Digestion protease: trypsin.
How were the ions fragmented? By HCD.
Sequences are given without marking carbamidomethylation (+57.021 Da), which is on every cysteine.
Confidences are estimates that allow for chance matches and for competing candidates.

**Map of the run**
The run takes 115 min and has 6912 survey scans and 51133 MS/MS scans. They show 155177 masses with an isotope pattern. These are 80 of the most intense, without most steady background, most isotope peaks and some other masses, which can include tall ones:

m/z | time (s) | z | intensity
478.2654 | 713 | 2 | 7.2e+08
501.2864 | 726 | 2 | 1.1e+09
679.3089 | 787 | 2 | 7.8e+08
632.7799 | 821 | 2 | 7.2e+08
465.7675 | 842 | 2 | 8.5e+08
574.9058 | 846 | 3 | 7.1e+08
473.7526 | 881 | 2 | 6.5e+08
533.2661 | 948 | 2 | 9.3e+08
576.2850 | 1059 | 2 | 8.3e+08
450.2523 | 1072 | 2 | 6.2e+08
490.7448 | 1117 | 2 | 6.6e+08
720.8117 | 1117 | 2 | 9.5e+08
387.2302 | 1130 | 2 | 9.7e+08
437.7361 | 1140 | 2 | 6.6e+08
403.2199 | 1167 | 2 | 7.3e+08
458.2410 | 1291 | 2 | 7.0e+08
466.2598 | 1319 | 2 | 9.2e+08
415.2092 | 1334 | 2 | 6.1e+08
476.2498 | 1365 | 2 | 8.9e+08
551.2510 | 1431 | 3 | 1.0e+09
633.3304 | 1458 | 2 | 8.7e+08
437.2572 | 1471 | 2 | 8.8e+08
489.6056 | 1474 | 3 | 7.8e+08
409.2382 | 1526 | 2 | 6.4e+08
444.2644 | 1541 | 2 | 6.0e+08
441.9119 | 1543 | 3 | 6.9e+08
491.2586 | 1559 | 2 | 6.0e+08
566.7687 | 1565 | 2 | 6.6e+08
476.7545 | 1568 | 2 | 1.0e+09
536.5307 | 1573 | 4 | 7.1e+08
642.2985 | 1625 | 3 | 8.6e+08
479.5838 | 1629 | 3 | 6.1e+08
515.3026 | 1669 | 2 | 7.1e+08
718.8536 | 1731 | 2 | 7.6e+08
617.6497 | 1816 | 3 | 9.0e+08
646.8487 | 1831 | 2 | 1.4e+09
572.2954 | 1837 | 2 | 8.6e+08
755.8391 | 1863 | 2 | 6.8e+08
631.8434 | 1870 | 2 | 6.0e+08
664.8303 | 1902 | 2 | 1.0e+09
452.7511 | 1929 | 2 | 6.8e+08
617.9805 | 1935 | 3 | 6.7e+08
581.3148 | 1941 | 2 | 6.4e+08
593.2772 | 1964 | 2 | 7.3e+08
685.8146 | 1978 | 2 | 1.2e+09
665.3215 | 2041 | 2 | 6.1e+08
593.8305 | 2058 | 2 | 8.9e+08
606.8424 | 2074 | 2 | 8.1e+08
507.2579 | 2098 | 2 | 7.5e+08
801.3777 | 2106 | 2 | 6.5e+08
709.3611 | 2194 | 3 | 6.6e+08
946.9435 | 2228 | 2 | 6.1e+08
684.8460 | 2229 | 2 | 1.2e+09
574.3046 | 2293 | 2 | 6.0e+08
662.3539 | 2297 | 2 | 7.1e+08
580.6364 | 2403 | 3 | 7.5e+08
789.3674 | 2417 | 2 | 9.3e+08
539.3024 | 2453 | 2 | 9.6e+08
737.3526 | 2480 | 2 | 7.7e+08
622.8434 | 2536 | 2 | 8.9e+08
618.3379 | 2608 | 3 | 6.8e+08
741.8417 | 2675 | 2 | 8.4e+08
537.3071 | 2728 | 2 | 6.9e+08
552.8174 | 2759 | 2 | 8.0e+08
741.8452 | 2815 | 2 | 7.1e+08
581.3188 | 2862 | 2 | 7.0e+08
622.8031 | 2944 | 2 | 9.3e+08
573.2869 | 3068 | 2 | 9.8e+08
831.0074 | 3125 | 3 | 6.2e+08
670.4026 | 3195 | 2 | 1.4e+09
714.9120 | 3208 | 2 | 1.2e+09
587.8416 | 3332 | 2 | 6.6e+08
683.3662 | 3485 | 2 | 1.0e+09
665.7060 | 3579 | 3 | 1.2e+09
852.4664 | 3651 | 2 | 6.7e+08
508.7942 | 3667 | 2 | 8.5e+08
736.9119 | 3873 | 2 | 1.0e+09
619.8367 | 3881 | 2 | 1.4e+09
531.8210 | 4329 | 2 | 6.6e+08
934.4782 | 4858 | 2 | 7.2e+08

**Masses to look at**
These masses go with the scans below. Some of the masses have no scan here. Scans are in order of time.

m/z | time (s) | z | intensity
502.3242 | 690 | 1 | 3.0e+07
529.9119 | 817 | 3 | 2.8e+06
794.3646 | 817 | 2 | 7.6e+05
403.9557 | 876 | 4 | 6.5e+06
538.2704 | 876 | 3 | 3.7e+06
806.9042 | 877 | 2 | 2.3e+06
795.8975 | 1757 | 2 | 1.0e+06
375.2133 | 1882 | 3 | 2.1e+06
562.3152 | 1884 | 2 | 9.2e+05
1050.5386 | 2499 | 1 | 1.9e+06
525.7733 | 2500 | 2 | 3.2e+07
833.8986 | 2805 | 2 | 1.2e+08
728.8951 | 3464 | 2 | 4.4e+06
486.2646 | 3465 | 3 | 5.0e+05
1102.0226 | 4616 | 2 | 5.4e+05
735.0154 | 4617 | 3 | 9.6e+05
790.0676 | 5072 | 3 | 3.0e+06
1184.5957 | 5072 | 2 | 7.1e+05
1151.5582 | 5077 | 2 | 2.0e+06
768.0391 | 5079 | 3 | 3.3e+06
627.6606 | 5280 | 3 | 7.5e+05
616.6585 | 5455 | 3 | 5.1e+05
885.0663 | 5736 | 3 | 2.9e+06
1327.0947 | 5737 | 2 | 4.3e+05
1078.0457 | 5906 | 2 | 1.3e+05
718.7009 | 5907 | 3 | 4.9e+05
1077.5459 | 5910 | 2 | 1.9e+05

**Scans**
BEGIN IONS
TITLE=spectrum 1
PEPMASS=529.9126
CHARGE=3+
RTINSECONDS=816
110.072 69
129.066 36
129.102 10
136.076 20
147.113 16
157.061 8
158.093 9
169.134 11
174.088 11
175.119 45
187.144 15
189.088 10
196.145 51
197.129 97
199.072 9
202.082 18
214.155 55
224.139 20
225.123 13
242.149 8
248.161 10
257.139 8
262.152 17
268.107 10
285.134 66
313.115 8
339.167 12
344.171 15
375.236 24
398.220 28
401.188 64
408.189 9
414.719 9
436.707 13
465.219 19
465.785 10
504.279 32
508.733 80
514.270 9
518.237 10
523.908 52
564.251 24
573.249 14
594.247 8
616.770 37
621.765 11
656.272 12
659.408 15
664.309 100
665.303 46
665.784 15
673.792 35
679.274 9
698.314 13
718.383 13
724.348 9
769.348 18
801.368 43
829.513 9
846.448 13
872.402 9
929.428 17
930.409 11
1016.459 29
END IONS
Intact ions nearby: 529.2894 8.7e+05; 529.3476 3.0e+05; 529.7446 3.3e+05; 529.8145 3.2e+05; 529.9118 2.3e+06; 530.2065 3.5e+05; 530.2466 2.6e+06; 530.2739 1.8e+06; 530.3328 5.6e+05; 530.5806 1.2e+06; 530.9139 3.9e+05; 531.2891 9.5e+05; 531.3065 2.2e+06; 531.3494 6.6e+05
Likeliest peptide: QINSESGAHCELSR (high)
Fragment ions:
175.119 y(1)+
262.152 y(2)+
375.236 y(3)+
504.279 y(4)+
664.309 y(5)+
801.368 y(6)+
401.188 y(6)++
872.402 y(7)+
436.707 y(7)++
929.428 y(8)+
465.219 y(8)++
1016.459 y(9)+
508.733 y(9)++
573.249 y(10)++
616.770 y(11)++
673.792 y(12)++
242.149 b(2)+
158.093 y(1)-NH3+
564.251 y(10)-H2O++
224.139 b(2)-H2O+
225.123 b(2)-NH3+
339.167 b(3)-NH3+
698.314 b(7)-H2O+
769.348 b(8)-H2O+
214.155 a(2)+
523.908 precursor-H2O+++
129.066 GA internal
174.088 NS-CO internal
202.082 NS internal
110.072 imm(H)

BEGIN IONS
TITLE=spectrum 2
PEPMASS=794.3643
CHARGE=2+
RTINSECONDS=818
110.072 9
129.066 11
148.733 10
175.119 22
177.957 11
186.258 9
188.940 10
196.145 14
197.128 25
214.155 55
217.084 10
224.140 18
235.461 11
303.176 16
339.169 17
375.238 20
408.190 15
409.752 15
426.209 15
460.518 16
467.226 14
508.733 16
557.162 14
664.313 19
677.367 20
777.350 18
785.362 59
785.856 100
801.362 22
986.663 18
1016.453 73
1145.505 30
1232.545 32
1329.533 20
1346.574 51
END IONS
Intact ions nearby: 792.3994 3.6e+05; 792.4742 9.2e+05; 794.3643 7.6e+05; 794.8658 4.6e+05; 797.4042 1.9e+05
The same neutral mass as scan 1, in a different charge state and at about the same time. Recurring here: that scan's y(1)+, y(3)+, y(5)+, y(6)+, y(9)+ and y(9)++.
Likeliest peptide: QINSESGAHCELSR (high)
Fragment ions:
175.119 y(1)+
375.238 y(3)+
664.313 y(5)+
801.362 y(6)+
1016.453 y(9)+
508.733 y(9)++
1145.505 y(10)+
1232.545 y(11)+
1346.574 y(12)+
1329.533 y(12)-NH3+
224.140 b(2)-H2O+
339.169 b(3)-NH3+
214.155 a(2)+
785.362 precursor-H2O++
785.856 precursor-NH3++
129.066 GA internal
217.084 SE internal
110.072 imm(H)

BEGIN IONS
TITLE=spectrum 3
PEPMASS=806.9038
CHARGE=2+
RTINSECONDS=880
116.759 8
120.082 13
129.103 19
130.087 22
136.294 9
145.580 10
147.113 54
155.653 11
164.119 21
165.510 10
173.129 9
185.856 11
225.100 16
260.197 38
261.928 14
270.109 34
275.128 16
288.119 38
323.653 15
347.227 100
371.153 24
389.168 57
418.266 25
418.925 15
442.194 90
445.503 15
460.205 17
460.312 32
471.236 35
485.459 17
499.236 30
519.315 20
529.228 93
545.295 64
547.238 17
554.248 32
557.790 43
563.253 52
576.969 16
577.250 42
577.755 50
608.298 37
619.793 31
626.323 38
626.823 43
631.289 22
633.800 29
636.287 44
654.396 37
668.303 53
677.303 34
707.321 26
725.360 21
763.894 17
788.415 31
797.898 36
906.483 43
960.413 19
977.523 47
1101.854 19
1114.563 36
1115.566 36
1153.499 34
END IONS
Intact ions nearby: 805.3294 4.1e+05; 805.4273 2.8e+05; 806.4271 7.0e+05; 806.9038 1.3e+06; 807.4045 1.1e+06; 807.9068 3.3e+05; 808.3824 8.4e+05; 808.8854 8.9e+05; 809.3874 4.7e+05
Likeliest peptide: VFDHHAHDGHISLK (high)
Fragment ions:
147.113 y(1)+
260.197 y(2)+
347.227 y(3)+
460.312 y(4)+
654.396 y(6)+
906.483 y(8)+
977.523 y(9)+
1114.563 y(10)+
557.790 y(10)++
626.323 y(11)++
499.236 b(4)+
636.287 b(5)+
707.321 b(6)+
1153.499 b(10)+
577.250 b(10)++
633.800 b(11)++
677.303 b(12)++
129.103 y(1)-H2O+
130.087 y(1)-NH3+
668.303 b(12)-H2O++
471.236 a(4)+
608.298 a(5)+
797.898 precursor-H2O++
275.128 HH internal
120.082 imm(F)
577.755 b(10)++ isotope
626.823 y(11)++ isotope
1115.566 y(10)+ isotope

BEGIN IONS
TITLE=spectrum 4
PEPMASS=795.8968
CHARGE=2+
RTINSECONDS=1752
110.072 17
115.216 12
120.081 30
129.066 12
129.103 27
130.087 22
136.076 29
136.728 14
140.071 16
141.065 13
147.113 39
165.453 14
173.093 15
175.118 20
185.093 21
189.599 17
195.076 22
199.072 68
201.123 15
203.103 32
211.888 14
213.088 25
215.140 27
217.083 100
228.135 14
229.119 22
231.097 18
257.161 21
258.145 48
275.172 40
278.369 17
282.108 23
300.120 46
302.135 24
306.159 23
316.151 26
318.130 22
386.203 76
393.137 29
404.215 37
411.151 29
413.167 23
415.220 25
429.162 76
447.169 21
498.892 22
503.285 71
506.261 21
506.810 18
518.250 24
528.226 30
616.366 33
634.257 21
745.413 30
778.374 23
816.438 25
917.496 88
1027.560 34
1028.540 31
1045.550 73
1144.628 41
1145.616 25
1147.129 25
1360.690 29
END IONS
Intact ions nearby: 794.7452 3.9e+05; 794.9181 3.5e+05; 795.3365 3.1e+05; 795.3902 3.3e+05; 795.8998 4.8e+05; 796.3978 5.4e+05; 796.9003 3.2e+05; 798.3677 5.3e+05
Likeliest peptide: ETSEVQTAEIVEQK (high)
Fragment ions:
147.113 y(1)+
275.172 y(2)+
404.215 y(3)+
503.285 y(4)+
616.366 y(5)+
745.413 y(6)+
816.438 y(7)+
917.496 y(8)+
1045.550 y(9)+
1144.628 y(10)+
1360.690 y(12)+
231.097 b(2)+
318.130 b(3)+
447.169 b(4)+
129.103 y(1)-H2O+
130.087 y(1)-NH3+
257.161 y(2)-H2O+
258.145 y(2)-NH3+
386.203 y(3)-H2O+
1027.560 y(9)-H2O+
1028.540 y(9)-NH3+
213.088 b(2)-H2O+
300.120 b(3)-H2O+
429.162 b(4)-H2O+
528.226 b(5)-H2O+
203.103 a(2)+
173.093 TA internal
199.072 SE-H2O internal
201.123 EV-CO internal
217.083 SE internal
228.135 VQ internal
229.119 EV internal
302.135 TAE internal
316.151 SEV internal
415.220 TAEI internal

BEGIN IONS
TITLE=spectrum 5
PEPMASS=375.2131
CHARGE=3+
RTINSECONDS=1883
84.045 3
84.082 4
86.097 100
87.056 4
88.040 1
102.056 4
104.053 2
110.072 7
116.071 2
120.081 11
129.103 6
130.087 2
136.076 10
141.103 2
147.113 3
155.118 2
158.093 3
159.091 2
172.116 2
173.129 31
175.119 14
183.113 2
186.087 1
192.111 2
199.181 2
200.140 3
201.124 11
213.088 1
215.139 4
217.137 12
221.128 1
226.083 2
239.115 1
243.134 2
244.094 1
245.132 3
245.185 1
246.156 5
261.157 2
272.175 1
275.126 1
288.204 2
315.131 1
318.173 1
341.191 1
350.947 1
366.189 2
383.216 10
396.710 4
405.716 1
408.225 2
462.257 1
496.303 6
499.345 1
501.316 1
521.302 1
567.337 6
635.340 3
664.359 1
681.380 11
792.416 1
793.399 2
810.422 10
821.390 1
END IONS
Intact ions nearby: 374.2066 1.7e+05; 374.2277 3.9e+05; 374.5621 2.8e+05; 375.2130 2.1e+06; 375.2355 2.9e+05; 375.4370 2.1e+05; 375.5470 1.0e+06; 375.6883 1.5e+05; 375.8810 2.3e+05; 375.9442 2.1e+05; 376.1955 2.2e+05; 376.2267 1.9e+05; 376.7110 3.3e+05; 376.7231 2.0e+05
Likeliest peptide: ISLENAIHAR (high)
Fragment ions:
175.119 y(1)+
246.156 y(2)+
383.216 y(3)+
192.111 y(3)++
496.303 y(4)+
567.337 y(5)+
681.380 y(6)+
341.191 y(6)++
810.422 y(7)+
405.716 y(7)++
462.257 y(8)++
201.124 b(2)+
158.093 y(1)-NH3+
366.189 y(3)-NH3+
664.359 y(6)-NH3+
792.416 y(7)-H2O+
793.399 y(7)-NH3+
396.710 y(7)-H2O++
183.113 b(2)-H2O+
173.129 a(2)+
186.087 NA internal
215.139 LE-CO internal
226.083 EN-H2O internal
243.134 LE internal
244.094 EN internal
315.131 ENA internal
84.045 imm(E-H2O)
86.097 imm(L/I)
87.056 imm(N)
102.056 imm(E)
110.072 imm(H)

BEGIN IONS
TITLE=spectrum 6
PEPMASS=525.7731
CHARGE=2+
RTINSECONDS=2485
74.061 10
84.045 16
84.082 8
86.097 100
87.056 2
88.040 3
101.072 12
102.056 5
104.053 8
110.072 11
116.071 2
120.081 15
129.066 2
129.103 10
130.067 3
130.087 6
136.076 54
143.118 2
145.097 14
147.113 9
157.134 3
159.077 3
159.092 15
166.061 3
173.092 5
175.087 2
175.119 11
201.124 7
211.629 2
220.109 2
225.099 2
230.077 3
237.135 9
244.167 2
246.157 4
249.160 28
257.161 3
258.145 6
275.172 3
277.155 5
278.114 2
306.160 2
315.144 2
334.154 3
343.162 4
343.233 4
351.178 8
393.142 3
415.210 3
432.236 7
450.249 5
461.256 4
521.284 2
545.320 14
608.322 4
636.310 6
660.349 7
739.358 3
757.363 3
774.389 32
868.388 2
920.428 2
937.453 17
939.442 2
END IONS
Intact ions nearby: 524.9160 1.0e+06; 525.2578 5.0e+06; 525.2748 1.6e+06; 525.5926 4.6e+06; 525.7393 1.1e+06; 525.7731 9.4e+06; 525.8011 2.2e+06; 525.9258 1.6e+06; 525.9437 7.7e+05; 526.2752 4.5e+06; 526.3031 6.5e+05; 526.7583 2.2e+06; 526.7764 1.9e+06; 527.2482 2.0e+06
Likeliest peptide: IYNDLWAR (high)
Fragment ions:
175.119 y(1)+
246.157 y(2)+
432.236 y(3)+
545.320 y(4)+
660.349 y(5)+
774.389 y(6)+
937.453 y(7)+
277.155 b(2)+
415.210 y(3)-NH3+
757.363 y(6)-NH3+
920.428 y(7)-NH3+
249.160 a(2)+
230.077 ND internal
278.114 YN internal
343.162 NDL internal
393.142 YND internal
86.097 imm(L/I)
87.056 imm(N)
88.040 imm(D)
136.076 imm(Y)
159.092 imm(W)
Probably co-isolated: VHNVADAQMFWQK/3 at m/z 525.26, with y(1)+ 147.113, b(2)+ 237.135, y(2)+ 275.172, b(3)+ 351.178, b(4)+ 450.249, b(5)+ 521.284, y(4)+ 608.322, b(6)+ 636.310, y(5)+ 739.358

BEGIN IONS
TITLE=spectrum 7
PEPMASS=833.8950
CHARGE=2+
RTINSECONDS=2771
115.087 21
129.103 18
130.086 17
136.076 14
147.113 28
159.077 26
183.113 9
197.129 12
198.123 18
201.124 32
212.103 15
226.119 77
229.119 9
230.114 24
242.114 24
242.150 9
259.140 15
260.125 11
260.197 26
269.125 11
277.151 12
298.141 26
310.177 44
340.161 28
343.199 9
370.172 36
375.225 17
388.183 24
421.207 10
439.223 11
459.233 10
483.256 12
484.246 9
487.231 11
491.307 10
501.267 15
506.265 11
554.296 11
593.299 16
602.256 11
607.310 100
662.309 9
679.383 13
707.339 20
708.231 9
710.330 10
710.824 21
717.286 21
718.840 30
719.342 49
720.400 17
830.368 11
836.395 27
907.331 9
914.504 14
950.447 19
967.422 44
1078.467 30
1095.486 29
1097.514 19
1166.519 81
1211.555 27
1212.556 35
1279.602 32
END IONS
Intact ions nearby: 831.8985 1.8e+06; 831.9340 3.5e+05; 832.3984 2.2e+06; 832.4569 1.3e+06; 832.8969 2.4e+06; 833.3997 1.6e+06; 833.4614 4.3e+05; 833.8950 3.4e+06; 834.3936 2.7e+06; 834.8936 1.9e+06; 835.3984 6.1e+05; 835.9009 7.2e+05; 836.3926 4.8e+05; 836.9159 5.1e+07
Likeliest peptide: TGTQLAQMENSMDIK (high)
Fragment ions:
147.113 y(1)+
260.197 y(2)+
375.225 y(3)+
506.265 y(4)+
593.299 y(5)+
707.339 y(6)+
967.422 y(8)+
1095.486 y(9)+
1166.519 y(10)+
1279.602 y(11)+
159.077 b(2)+
260.125 b(3)+
388.183 b(4)+
501.267 b(5)+
129.103 y(1)-H2O+
130.086 y(1)-NH3+
1078.467 y(9)-NH3+
242.114 b(3)-H2O+
370.172 b(4)-H2O+
483.256 b(5)-H2O+
484.246 b(5)-NH3+
554.296 b(6)-H2O+
343.199 TQL internal

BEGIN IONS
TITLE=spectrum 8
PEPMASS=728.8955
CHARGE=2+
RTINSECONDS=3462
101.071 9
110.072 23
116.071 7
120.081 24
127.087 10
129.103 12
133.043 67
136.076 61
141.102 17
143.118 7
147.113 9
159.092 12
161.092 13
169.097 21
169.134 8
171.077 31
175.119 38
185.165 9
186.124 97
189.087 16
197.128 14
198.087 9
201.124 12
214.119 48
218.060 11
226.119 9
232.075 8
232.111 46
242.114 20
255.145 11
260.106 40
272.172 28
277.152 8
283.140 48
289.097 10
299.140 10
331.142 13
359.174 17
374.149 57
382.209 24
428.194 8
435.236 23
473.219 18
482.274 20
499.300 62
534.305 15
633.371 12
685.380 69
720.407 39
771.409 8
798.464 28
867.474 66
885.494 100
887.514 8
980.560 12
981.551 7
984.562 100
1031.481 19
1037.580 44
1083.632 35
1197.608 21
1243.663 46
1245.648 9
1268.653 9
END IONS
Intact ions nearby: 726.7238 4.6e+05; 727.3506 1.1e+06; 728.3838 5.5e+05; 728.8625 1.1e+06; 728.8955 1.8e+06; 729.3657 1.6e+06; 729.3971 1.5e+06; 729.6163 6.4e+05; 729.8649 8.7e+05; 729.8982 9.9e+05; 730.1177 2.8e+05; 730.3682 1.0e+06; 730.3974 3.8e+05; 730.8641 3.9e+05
Likeliest peptide: NVCVVSIWPGAVR (high)
Fragment ions:
175.119 y(1)+
499.300 y(5)+
685.380 y(6)+
798.464 y(7)+
885.494 y(8)+
984.562 y(9)+
1083.632 y(10)+
1243.663 y(11)+
214.119 b(2)+
374.149 b(3)+
473.219 b(4)+
482.274 y(5)-NH3+
186.124 a(2)+
201.124 SI internal
226.119 PGA internal
232.111 VC-CO internal
260.106 VC internal
359.174 VCV internal
133.043 imm(C(cam))
159.092 imm(W)

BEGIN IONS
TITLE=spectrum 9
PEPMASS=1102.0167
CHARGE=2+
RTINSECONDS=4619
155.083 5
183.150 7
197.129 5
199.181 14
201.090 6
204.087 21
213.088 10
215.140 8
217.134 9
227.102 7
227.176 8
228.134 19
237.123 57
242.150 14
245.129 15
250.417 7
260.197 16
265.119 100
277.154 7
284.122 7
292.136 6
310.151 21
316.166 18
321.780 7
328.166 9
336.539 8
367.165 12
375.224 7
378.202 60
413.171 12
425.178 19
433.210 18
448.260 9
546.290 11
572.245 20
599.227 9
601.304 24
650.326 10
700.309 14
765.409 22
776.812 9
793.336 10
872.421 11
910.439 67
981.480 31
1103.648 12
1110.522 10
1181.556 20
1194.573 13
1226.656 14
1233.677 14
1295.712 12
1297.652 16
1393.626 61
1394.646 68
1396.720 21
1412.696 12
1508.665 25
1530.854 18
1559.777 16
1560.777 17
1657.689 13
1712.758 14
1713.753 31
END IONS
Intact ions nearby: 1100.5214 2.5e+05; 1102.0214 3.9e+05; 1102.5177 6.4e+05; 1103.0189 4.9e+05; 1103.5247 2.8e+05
Likeliest peptide: TYLLGFDPDAEAPLQFDGPH (fairly high)
Fragment ions:
310.151 y(3)+
425.178 y(4)+
572.245 y(5)+
700.309 y(6)+
910.439 y(8)+
981.480 y(9)+
1110.522 y(10)+
1181.556 y(11)+
1393.626 y(13)+
1508.665 y(14)+
1712.758 y(16)+
265.119 b(2)+
378.202 b(3)+
237.123 a(2)+
155.083 GP internal
199.181 LL-CO internal
213.088 DP internal
227.176 LL internal
242.150 LQ internal
277.154 YL internal
284.122 PDA internal
433.210 LGFD internal

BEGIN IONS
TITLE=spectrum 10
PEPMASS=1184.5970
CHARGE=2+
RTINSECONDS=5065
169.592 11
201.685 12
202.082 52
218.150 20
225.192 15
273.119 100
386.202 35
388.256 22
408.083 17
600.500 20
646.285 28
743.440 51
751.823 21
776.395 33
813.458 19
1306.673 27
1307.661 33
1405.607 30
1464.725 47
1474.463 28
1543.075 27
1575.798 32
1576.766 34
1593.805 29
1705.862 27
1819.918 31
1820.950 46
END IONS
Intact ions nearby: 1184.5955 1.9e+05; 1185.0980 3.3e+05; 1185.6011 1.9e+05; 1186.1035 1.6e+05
Likeliest peptide: SNALYNLQSAFDTAENQLGLAK (high)
Fragment ions:
218.150 y(2)+
388.256 y(4)+
743.440 y(7)+
1306.673 y(12)+
1464.725 y(14)+
1705.862 y(16)+
1819.918 y(17)+
202.082 b(2)+
273.119 b(3)+
386.202 b(4)+
776.395 b(7)+
646.285 b(6)-NH3+

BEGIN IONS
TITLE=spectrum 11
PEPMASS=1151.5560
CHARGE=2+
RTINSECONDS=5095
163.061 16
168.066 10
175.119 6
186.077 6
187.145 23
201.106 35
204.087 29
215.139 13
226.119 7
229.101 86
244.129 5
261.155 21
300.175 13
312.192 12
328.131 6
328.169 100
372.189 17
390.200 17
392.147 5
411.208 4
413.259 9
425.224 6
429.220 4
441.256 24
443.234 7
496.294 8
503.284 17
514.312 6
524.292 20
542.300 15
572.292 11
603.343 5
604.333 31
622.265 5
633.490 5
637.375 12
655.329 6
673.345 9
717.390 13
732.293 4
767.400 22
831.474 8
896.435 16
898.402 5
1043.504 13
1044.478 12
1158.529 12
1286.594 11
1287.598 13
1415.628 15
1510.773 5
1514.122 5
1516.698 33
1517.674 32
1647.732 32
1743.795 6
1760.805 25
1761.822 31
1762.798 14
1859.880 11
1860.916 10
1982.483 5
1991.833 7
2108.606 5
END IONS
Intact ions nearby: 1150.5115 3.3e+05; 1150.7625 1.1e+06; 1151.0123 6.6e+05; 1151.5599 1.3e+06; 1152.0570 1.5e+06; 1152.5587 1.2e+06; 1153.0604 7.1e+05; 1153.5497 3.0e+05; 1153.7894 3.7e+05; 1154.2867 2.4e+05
Likeliest peptide: TLPMVLMTEQDFEYTLENK (high)
Fragment ions:
261.155 y(2)+
390.200 y(3)+
503.284 y(4)+
604.333 y(5)+
767.400 y(6)+
896.435 y(7)+
1043.504 y(8)+
1158.529 y(9)+
1286.594 y(10)+
1415.628 y(11)+
1516.698 y(12)+
1647.732 y(13)+
1760.805 y(14)+
1859.880 y(15)+
1044.478 y(17)++
215.139 b(2)+
312.192 b(3)+
443.234 b(4)+
542.300 b(5)+
244.129 y(2)-NH3+
372.189 y(3)-H2O+
1743.795 y(14)-NH3+
425.224 b(4)-H2O+
524.292 b(5)-H2O+
637.375 b(6)-H2O+
187.145 a(2)+
201.106 PM-CO internal
229.101 PM internal
328.169 PMV internal
392.147 DFE internal
441.256 LPMV internal
572.292 PMVLM internal
673.345 PMVLMT internal
1287.598 y(10)+ isotope
1761.822 y(14)+ isotope

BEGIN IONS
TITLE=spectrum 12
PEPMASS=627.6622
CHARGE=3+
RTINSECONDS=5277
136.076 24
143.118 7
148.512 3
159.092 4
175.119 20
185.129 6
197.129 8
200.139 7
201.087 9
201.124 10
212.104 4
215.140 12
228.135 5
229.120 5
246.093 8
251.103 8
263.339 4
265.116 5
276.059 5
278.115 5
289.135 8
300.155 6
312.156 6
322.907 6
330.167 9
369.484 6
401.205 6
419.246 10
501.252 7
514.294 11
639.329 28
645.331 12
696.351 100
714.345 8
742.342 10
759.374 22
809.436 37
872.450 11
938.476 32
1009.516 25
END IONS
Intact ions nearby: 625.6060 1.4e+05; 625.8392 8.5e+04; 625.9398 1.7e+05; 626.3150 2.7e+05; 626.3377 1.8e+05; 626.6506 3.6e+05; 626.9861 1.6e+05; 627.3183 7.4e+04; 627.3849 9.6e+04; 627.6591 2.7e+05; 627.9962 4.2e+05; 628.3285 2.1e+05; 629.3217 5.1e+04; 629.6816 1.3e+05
Likeliest peptide: LTDLAMNIAELGGYIMR (high)
Fragment ions:
175.119 y(1)+
419.246 y(3)+
639.329 y(5)+
696.351 y(6)+
809.436 y(7)+
938.476 y(8)+
1009.516 y(9)+
215.140 b(2)+
330.167 b(3)+
514.294 b(5)+
645.331 b(6)+
759.374 b(7)+
872.450 b(8)+
289.135 y(2)-NH3+
197.129 b(2)-H2O+
312.156 b(3)-H2O+
742.342 b(7)-NH3+
185.129 LA internal
200.139 NI-CO internal
201.087 AE internal
201.124 DL-CO internal
228.135 NI internal
229.120 DL internal
246.093 MN internal
278.115 GGY internal
300.155 DLA internal
401.205 TDLA internal
136.076 imm(Y)

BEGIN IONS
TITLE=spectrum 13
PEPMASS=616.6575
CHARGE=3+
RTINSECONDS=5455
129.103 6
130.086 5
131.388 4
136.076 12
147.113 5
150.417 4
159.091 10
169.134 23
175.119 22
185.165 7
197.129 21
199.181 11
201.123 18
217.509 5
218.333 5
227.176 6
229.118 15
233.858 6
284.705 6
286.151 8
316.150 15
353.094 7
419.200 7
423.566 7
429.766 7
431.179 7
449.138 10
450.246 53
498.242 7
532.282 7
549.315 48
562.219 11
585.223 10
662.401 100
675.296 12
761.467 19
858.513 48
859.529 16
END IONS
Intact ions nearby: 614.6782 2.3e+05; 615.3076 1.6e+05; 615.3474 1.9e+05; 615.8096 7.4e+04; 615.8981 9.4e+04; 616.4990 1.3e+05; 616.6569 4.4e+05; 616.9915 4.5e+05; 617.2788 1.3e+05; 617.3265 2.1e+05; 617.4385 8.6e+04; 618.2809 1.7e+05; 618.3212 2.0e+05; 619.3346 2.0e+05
Likeliest peptide: LDMSDLLSDPVLVFQR (high)
Fragment ions:
175.119 y(1)+
450.246 y(3)+
549.315 y(4)+
662.401 y(5)+
761.467 y(6)+
858.513 y(7)+
429.766 y(7)++
229.118 b(2)+
562.219 b(5)+
675.296 b(6)+
286.151 y(2)-NH3+
532.282 y(4)-NH3+
201.123 a(2)+
169.134 PV-CO internal
197.129 PV internal
199.181 LL-CO internal
227.176 LL internal
316.150 SDL internal

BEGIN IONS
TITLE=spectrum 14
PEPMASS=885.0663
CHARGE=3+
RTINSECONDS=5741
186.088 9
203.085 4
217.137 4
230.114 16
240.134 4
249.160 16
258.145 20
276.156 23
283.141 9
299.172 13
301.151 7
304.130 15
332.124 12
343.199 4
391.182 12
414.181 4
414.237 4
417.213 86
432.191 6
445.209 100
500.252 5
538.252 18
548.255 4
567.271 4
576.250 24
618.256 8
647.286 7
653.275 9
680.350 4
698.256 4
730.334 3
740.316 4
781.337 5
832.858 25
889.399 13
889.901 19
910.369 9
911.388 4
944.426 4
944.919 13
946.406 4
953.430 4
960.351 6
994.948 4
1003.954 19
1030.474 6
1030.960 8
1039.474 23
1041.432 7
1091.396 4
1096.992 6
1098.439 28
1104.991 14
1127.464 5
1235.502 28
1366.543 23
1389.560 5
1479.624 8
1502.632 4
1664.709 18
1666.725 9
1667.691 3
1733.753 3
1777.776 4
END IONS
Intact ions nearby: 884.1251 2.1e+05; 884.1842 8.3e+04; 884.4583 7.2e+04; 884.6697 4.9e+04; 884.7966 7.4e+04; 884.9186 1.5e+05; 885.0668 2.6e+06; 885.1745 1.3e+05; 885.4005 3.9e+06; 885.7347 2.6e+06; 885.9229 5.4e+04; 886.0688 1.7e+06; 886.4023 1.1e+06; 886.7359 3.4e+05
Likeliest peptide: [Gln->pyro-Glu]-QGYIMATQIGQIMHGMEQDFDEK (high)
Fragment ions:
276.156 y(2)+
391.182 y(3)+
538.252 y(4)+
653.275 y(5)+
781.337 y(6)+
1098.439 y(9)+
1235.502 y(10)+
618.256 y(10)++
1366.543 y(11)+
1479.624 y(12)+
740.316 y(12)++
1664.709 y(14)+
832.858 y(14)++
1777.776 y(15)+
889.399 y(15)++
953.430 y(16)++
1003.954 y(17)++
1039.474 y(18)++
1104.991 y(19)++
332.124 b(3)+
445.209 b(4)+
576.250 b(5)+
647.286 b(6)+
258.145 y(2)-H2O+
944.426 y(16)-H2O++
944.919 y(16)-NH3++
994.948 y(17)-H2O++
1030.474 y(18)-H2O++
1030.960 y(18)-NH3++
304.130 a(3)+
417.213 a(4)+
548.255 a(5)+
186.088 GQ internal
203.085 MA internal
230.114 TQ internal
283.141 ATQ-H2O internal
299.172 QIG internal
301.151 ATQ internal
343.199 TQI internal
414.237 ATQI internal
432.191 MATQ internal
889.901 y(15)++ isotope

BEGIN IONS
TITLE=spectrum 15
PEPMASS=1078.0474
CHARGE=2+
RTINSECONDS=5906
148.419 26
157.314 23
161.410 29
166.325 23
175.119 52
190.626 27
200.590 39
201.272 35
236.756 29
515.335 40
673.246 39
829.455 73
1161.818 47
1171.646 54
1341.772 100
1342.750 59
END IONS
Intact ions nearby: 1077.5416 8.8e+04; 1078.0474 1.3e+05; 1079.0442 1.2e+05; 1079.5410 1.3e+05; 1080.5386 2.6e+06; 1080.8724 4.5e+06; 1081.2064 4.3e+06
Likeliest peptide: GTSTFDGFGIASAIAQDILNR via the M+1 peak (fairly high)
Fragment ions:
175.119 y(1)+
515.335 y(4)+
829.455 y(7)+
1171.646 y(11)+

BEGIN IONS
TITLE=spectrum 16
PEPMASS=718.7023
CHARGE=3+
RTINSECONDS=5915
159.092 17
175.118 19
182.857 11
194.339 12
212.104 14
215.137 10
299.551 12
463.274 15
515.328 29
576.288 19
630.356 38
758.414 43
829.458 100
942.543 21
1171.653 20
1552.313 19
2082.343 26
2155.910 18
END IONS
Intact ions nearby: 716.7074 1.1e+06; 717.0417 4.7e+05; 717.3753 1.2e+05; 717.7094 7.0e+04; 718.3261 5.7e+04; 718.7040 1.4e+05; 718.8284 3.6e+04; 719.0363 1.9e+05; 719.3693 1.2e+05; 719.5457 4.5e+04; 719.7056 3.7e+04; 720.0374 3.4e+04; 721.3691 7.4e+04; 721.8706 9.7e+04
Likeliest peptide: GTSTFDGFGIASAIAQDILNR (fairly high)
Fragment ions:
175.118 y(1)+
515.328 y(4)+
630.356 y(5)+
758.414 y(6)+
829.458 y(7)+
942.543 y(8)+
1171.653 y(11)+

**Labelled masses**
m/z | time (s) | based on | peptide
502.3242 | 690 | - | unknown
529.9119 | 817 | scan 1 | QINSESGAHCELSR
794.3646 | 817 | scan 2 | QINSESGAHCELSR
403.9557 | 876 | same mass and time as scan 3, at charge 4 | VFDHHAHDGHISLK
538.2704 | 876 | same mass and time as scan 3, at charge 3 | VFDHHAHDGHISLK
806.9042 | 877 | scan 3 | VFDHHAHDGHISLK
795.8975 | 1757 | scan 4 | ETSEVQTAEIVEQK
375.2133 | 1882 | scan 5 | ISLENAIHAR
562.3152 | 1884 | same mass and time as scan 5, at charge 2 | ISLENAIHAR
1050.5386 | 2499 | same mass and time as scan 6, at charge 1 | IYNDLWAR
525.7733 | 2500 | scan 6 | IYNDLWAR
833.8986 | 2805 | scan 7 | TGTQLAQMENSMDIK
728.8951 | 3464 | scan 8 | NVCVVSIWPGAVR
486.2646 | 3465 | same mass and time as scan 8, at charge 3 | NVCVVSIWPGAVR
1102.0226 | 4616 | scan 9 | TYLLGFDPDAEAPLQFDGPH
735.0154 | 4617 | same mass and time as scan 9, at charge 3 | TYLLGFDPDAEAPLQFDGPH
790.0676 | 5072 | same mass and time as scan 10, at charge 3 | SNALYNLQSAFDTAENQLGLAK
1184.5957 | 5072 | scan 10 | SNALYNLQSAFDTAENQLGLAK
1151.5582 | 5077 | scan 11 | TLPMVLMTEQDFEYTLENK
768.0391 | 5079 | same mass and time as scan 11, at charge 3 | TLPMVLMTEQDFEYTLENK
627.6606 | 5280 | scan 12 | LTDLAMNIAELGGYIMR
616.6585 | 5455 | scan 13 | LDMSDLLSDPVLVFQR
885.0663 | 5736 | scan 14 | [Gln->pyro-Glu]-QGYIMATQIGQIMHGMEQDFDEK
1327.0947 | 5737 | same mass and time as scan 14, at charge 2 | [Gln->pyro-Glu]-QGYIMATQIGQIMHGMEQDFDEK
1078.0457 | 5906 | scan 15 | GTSTFDGFGIASAIAQDILNR via the M+1 peak
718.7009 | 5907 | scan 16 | GTSTFDGFGIASAIAQDILNR
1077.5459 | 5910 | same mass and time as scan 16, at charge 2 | GTSTFDGFGIASAIAQDILNR